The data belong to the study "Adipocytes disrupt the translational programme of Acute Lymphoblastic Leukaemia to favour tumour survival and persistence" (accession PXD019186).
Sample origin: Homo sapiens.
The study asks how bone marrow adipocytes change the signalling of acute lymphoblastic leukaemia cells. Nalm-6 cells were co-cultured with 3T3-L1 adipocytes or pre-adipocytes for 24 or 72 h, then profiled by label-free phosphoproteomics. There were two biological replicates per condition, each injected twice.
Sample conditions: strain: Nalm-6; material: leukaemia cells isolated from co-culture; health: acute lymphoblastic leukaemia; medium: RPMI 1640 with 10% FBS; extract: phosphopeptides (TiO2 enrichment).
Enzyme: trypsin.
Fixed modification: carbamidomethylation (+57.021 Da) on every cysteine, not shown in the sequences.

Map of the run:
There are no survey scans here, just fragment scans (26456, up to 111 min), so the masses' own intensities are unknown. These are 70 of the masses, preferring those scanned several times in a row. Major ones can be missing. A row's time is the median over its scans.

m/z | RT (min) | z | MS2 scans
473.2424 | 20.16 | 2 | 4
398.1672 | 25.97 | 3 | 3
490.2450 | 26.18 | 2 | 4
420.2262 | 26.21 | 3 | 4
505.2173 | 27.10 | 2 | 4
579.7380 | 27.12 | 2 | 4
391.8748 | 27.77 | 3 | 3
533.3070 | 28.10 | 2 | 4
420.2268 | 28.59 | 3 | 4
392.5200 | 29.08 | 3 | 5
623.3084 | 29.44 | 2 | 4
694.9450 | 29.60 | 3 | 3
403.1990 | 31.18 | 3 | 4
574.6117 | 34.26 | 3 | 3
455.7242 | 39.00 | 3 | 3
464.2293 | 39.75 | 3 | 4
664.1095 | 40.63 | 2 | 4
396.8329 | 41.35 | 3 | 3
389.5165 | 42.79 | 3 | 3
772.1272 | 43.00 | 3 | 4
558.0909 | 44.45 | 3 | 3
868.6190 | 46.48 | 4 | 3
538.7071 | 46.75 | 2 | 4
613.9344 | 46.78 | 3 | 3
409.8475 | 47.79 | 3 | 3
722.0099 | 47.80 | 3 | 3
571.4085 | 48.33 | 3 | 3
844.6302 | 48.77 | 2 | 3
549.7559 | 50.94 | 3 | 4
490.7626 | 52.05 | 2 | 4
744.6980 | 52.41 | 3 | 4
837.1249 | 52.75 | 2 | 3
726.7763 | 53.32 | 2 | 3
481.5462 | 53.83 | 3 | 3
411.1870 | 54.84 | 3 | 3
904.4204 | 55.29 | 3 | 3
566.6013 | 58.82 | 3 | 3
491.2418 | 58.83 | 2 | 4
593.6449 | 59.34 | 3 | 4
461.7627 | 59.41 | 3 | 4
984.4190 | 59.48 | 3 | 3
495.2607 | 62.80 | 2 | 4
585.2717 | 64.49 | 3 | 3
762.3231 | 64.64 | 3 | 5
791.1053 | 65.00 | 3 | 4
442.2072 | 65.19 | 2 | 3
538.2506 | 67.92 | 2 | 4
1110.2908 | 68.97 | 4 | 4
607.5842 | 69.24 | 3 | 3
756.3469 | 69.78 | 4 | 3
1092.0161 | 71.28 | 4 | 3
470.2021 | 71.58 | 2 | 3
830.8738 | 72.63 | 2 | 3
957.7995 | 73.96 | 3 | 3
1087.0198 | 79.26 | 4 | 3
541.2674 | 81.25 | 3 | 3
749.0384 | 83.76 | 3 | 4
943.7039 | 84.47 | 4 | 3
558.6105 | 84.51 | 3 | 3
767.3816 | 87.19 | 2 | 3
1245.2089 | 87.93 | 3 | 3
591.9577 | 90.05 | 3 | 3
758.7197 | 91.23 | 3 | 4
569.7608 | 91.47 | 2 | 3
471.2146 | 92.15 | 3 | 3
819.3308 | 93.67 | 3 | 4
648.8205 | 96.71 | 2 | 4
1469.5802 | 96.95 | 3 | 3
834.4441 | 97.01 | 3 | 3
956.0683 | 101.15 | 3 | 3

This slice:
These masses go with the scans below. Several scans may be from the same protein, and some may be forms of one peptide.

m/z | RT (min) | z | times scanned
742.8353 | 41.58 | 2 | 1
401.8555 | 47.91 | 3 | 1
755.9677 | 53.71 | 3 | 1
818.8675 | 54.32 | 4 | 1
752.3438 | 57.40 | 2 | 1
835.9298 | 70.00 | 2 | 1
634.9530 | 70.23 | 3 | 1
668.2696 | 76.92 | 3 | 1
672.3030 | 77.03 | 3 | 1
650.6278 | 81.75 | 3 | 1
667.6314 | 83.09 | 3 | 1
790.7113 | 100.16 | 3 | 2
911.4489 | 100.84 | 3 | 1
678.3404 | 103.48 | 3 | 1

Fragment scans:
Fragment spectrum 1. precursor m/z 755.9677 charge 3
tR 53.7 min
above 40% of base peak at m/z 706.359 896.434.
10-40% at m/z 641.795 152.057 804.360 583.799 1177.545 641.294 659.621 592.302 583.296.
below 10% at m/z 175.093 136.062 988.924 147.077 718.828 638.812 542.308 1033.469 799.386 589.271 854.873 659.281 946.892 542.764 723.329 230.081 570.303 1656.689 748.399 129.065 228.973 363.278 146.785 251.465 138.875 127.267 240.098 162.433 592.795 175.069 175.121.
Marked peaks: a2+ = 147.077; b2+ = 175.069; y1+ = 175.121; y10++ = 589.271; y11++ = 638.812; y12++ = 718.828; y6+ = 799.386; y14++ = 804.360; y15++ = 854.873; y7+ = 896.434; y17-H3PO4++ = 946.892; y8+ = 1033.469; y10+ = 1177.545
Candidate: SSTS(ph)DTGNCVSGHPTMTQYR (confidence 0.60) or SST(ph)SDTGNCVSGHPTMTQYR (confidence 0.20) or S(ph)STSDTGNCVSGHPTMTQYR (confidence 0.10) or SS(ph)TSDTGNCVSGHPTMTQYR (confidence 0.05)
From: ELL-associated factor 2 (EAF2, Q96CJ1)

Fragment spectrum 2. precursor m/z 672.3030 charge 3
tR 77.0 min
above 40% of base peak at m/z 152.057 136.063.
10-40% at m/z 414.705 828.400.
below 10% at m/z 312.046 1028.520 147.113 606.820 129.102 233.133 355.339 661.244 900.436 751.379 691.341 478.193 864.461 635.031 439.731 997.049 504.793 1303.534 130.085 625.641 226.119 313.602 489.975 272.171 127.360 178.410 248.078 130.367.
Marked peaks: y1-H2O+ = 129.102; y1-NH3+ = 130.085; y1+ = 147.113; y7++ = 414.705; y11++ = 606.820; y6+ = 691.341; y7+ = 828.400; y9+ = 1028.520
Candidate: TS(ph)QDYQALTVHDNLAMK (confidence 0.45) or T(ph)SQDYQALTVHDNLAMK (confidence 0.25) or TSQDY(ph)QALTVHDNLAMK (confidence 0.20)
From: Condensin complex subunit 3 (NCAPG, Q9BPX3)

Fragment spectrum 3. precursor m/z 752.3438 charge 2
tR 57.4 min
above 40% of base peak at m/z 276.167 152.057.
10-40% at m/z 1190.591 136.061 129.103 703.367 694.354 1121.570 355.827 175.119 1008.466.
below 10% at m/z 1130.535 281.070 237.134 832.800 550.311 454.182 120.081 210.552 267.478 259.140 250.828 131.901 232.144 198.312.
Marked peaks: F immonium = 120.081; y1+ = 175.119; y2-NH3+ = 259.140; y2+ = 276.167; parent-H3PO4++ = 703.367; y8+ = 1008.466; y9+ = 1121.570; b10-H3PO4+ = 1130.535; y10-H3PO4+ = 1190.591
Candidate: KSS(ph)INEQFVDTR (confidence 0.75) or KS(ph)SINEQFVDTR (confidence 0.15)
From: FERM domain-containing protein 4B (FRMD4B, Q9Y2L6)

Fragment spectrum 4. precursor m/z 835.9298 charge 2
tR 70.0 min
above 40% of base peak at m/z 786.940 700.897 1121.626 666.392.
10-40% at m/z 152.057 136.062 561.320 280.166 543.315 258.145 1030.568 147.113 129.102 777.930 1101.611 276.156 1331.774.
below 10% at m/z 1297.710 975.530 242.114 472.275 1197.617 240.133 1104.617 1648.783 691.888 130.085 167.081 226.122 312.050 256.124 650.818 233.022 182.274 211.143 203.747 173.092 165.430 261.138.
Marked peaks: y1-H2O+ = 129.102; y1-NH3+ = 130.085; y1+ = 147.113; b2+ = 173.092; internal PL = 211.143; b3-H3PO4+ = 242.114; y2-H2O+ = 258.145; y2+ = 276.156; y4+ = 472.275; y5+ = 543.315; y10++ = 561.320; y12++ = 666.392; y13-H3PO4++ = 700.897; parent-H3PO4++ = 786.940; b10-H3PO4+ = 1030.568; b11-H3PO4+ = 1101.611; y10-NH3+ = 1104.617; y10+ = 1121.626; y12+ = 1331.774
Candidate: TAS(ph)PLPLRPDAPVEK (confidence 0.99)
From: Chromodomain-helicase-DNA-binding protein 8 (CHD8, Q9HCK8)

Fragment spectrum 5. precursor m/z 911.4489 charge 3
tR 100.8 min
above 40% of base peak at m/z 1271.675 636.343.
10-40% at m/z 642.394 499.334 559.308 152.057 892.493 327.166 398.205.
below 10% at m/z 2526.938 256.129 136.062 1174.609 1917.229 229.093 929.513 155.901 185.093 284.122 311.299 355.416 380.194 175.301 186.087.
Marked peaks: b2+ = 186.087; internal PGPQ = 380.194; y10++ = 559.308; y12++ = 636.343; y6+ = 642.394; y8+ = 892.493; y11+ = 1174.609; y12+ = 1271.675
Candidate: ANLAS(ph)PTPADIGSSVPGPQSYPIVTGR (confidence 0.35) or ANLASPT(ph)PADIGSSVPGPQSYPIVTGR (confidence 0.15) or ANLASPTPADIGS(ph)SVPGPQSYPIVTGR (confidence 0.05) or something else (confidence 0.45)
From: Paired box protein Pax-5 (PAX5, Q02548), if the peptide is right

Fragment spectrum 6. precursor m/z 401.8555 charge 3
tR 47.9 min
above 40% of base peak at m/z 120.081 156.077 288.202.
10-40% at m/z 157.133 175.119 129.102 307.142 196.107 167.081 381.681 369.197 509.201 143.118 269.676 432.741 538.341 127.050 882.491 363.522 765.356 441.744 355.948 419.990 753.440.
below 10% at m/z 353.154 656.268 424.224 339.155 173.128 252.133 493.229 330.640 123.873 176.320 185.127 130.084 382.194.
Marked peaks: b2-H3PO4+ = 127.050; y1+ = 175.119; y4++ = 269.676; y2+ = 288.202; b7-H3PO4++ = 353.154; parent-H3PO4+++ = 369.197; y7-H2O++ = 432.741; y7++ = 441.744; y4+ = 538.341; y6+ = 753.440; y7+ = 882.491
Candidate: GS(ph)PETNHLIR (confidence 0.99)
From: Cell division cycle-associated protein 2 (CDCA2, Q69YH5)

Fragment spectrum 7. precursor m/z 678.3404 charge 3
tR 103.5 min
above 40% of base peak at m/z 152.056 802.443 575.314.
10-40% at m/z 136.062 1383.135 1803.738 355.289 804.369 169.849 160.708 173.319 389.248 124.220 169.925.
Marked peaks: y3+ = 389.248; y5+ = 575.314; y7+ = 802.443
Candidate: T(ph)PASINATPANINLADLTR (confidence 0.30) or TPASINAT(ph)PANINLADLTR (confidence 0.20) or TPAS(ph)INATPANINLADLTR (confidence 0.10) or something else (confidence 0.40)
From: Transcription elongation factor SPT6 (SUPT6H, Q7KZ85), if the peptide is right

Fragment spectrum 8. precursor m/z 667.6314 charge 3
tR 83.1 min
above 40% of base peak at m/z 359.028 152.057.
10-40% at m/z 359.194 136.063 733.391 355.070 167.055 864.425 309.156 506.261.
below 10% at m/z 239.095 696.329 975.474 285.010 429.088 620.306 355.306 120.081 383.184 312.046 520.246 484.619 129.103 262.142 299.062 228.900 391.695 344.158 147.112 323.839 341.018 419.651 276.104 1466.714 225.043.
Marked peaks: F immonium = 120.081; y1-H2O+ = 129.103; y1+ = 147.112; y2+ = 262.142; b3-H3PO4+ = 309.156; internal SQQ = 344.158; y3+ = 359.194; y4+ = 506.261; y5+ = 620.306; b7-H3PO4+ = 696.329; y6+ = 733.391; y7+ = 864.425; y8-NH3+ = 975.474; y13+ = 1466.714
Candidate: T(ph)PQQTSASQQMLNFPDK (confidence 0.90) or TPQQTS(ph)ASQQMLNFPDK (confidence 0.05)
From: SWI/SNF complex subunit SMARCC2 (SMARCC2, Q8TAQ2)

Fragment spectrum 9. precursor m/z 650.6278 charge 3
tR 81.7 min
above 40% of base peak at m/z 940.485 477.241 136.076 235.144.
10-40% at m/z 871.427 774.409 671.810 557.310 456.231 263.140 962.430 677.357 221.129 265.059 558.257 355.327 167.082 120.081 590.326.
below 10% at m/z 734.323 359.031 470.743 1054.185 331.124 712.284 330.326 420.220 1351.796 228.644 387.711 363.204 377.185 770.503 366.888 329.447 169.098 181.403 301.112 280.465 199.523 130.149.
Marked peaks: F immonium = 120.081; Y immonium = 136.076; internal AP = 169.098; a2+ = 235.144; b2+ = 263.140; internal PS(ph) = 265.059; internal DNA = 301.112; internal TDN = 331.124; y8++ = 387.711; y4+ = 420.220; y10-H3PO4++ = 470.743; y5+ = 477.241; y6+ = 590.326; y7+ = 677.357; y8+ = 774.409; y10-H3PO4+ = 940.485
Candidate: VYTFTDNAPS(ph)PSIGSASR (confidence 0.90)
From: Zinc finger protein 608 (ZNF608, Q9ULD9)

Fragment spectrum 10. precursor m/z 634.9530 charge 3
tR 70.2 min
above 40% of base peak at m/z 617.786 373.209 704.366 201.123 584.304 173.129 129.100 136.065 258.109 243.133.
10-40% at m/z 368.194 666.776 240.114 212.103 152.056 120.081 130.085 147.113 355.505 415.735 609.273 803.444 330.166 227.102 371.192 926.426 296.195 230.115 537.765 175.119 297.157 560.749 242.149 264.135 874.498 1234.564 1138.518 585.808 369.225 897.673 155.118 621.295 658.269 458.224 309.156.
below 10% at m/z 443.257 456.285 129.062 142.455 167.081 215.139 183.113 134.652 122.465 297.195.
Marked peaks: y1-NH3+ = 130.085; y1+ = 147.113; a2+ = 173.129; b2-H2O+ = 183.113; b2+ = 201.123; b3-H2O+ = 296.195; internal PPN = 309.156; internal SLE = 330.166; internal LEQ = 371.192; y3+ = 373.209; internal SLEQ = 458.224; y5+ = 584.304; y12-H3PO4++ = 617.786; y12-NH3++ = 658.269; y12++ = 666.776; y9-H3PO4+ = 926.426; y12-H3PO4+ = 1234.564
Candidate: ISLEQPPNGSDT(ph)PNPEK (confidence 0.65) or ISLEQPPNGS(ph)DTPNPEK (confidence 0.30)
From: Probable ATP-dependent RNA helicase DDX20 (DDX20, Q9UHI6)

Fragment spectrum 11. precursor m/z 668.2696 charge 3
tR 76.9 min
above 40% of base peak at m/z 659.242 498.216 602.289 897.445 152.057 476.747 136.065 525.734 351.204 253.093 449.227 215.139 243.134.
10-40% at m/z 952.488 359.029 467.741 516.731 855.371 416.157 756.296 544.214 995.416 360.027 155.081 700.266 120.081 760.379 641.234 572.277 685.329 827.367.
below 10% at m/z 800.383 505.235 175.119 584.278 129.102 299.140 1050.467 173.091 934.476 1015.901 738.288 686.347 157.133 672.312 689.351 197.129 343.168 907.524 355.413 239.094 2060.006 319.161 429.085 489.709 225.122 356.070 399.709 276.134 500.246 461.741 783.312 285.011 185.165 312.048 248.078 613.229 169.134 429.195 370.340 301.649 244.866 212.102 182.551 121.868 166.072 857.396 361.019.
Marked peaks: y1+ = 175.119; b2+ = 253.093; y6-H3PO4++ = 301.649; internal PVPG = 351.204; b3+ = 416.157; y5-H3PO4+ = 505.235; y10-H3PO4++ = 525.734; b4+ = 544.214; y6-H3PO4+ = 602.289; b5-H2O+ = 641.234; b5+ = 659.242; y6+ = 700.266; b6-H2O+ = 738.288; b6+ = 756.296; a7+ = 827.367; b7+ = 855.371; y10-H3PO4+ = 1050.467
Candidate: DHYQDPVPGIT(ph)PS(ph)SSSR (confidence 0.30) or DHYQDPVPGIT(ph)PSS(ph)SSR (confidence 0.30) or DHYQDPVPGIT(ph)PSSSS(ph)R (confidence 0.20) or DHYQDPVPGIT(ph)PSSS(ph)SR (confidence 0.15)
From: Transcription elongation factor SPT6 (SUPT6H, Q7KZ85)

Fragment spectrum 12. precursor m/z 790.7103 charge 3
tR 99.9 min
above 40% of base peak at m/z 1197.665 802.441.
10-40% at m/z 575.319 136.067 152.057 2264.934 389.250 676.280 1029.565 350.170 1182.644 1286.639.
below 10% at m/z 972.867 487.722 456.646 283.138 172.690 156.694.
Marked peaks: internal PAN = 283.138; y3+ = 389.250; b9-H3PO4++ = 487.722; y5+ = 575.319; b6-H3PO4+ = 676.280; y7+ = 802.441; y9+ = 1029.565; y11+ = 1197.665
Candidate: TRT(ph)PAS(ph)INATPANINLADLTR (confidence 0.45) or T(ph)RT(ph)PASINATPANINLADLTR (confidence 0.25) or T(ph)RTPAS(ph)INATPANINLADLTR (confidence 0.10) or TRT(ph)PASINAT(ph)PANINLADLTR (confidence 0.05) or something else (confidence 0.15)
From: Transcription elongation factor SPT6 (SUPT6H, Q7KZ85)

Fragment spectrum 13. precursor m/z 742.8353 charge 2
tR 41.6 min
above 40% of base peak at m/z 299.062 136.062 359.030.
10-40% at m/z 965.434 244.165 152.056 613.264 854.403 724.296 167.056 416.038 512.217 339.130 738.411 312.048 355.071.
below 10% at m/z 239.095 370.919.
Marked peaks: y2+ = 244.165; y4+ = 512.217; y5+ = 613.264; y6-NH3+ = 724.296; y7+ = 854.403; y8-NH3+ = 965.434
Candidate: EGSTQQLQTTS(ph)PK (confidence 0.80) or EGSTQQLQTT(ph)SPK (confidence 0.05) or something else (confidence 0.15)
From: RNA-binding protein 26 (RBM26, Q5T8P6)

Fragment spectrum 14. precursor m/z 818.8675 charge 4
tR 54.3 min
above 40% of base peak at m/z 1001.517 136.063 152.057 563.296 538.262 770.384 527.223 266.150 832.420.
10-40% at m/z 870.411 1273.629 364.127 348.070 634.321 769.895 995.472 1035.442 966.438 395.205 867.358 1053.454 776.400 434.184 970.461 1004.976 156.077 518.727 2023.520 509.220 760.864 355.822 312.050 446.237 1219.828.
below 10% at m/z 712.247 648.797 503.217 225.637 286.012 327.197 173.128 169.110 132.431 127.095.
Marked peaks: b9++ = 434.184; y4+ = 446.237; b6-H2O+ = 509.220; b11-NH3++ = 518.727; b6+ = 527.223; y6+ = 634.321; y8+ = 832.420; b9+ = 867.358; b10+ = 966.438; b11-H2O+ = 1035.442; b11+ = 1053.454
Candidate: SGSSHAPQDVSLSYPQHHVGNSS(ph)PTSTSPSR via the M+1 peak (confidence 0.30) or SGSSHAPQDVSLSY(ph)PQHHVGNSSPTSTSPSR via the M+1 peak (confidence 0.10) or SGSSHAPQDVSLS(ph)YPQHHVGNSSPTSTSPSR via the M+1 peak (confidence 0.10) or SGSSHAPQDVSLSYPQHHVGNS(ph)SPTSTSPSR via the M+1 peak (confidence 0.05) or something else (confidence 0.45)
From: RNA-binding protein 7 (RBM7, Q9Y580), if the peptide is right

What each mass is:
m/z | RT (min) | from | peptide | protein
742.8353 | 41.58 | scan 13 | EGSTQQLQTTS(ph)PK (site uncertain) | RBM26
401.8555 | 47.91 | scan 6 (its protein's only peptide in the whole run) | GS(ph)PETNHLIR | CDCA2 (rests on one peptide)
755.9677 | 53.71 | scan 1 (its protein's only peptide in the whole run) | SSTS(ph)DTGNCVSGHPTMTQYR (site uncertain) | EAF2 (rests on one peptide)
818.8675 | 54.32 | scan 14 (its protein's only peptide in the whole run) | SGSSHAPQDVSLSYPQHHVGNSS(ph)PTSTSPSR via the M+1 peak (only a guess) | RBM7, if the peptide is right (rests on one peptide)
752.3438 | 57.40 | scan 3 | KSS(ph)INEQFVDTR (site uncertain) | FRMD4B
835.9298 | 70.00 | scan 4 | TAS(ph)PLPLRPDAPVEK | CHD8
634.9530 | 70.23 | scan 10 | ISLEQPPNGSDT(ph)PNPEK (site uncertain) | DDX20
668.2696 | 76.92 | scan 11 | DHYQDPVPGIT(ph)PS(ph)SSSR (site uncertain) | SUPT6H
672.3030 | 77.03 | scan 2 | TS(ph)QDYQALTVHDNLAMK (site uncertain) | NCAPG
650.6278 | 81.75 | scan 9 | VYTFTDNAPS(ph)PSIGSASR | ZNF608
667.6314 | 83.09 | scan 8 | T(ph)PQQTSASQQMLNFPDK (site uncertain) | SMARCC2
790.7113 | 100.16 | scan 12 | TRT(ph)PAS(ph)INATPANINLADLTR (site uncertain) | SUPT6H
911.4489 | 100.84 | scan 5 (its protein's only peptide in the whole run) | ANLAS(ph)PTPADIGSSVPGPQSYPIVTGR (only a guess) | PAX5, if the peptide is right (rests on one peptide)
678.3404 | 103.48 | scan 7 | T(ph)PASINATPANINLADLTR (only a guess) | SUPT6H, if the peptide is right

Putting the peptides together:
- Scans 11 and 12: 2 peptides of Transcription elongation factor SPT6 (SUPT6H, Q7KZ85). These scans cover residues 1513-1550 of its 1726 residues. Scan 7 may belong here too.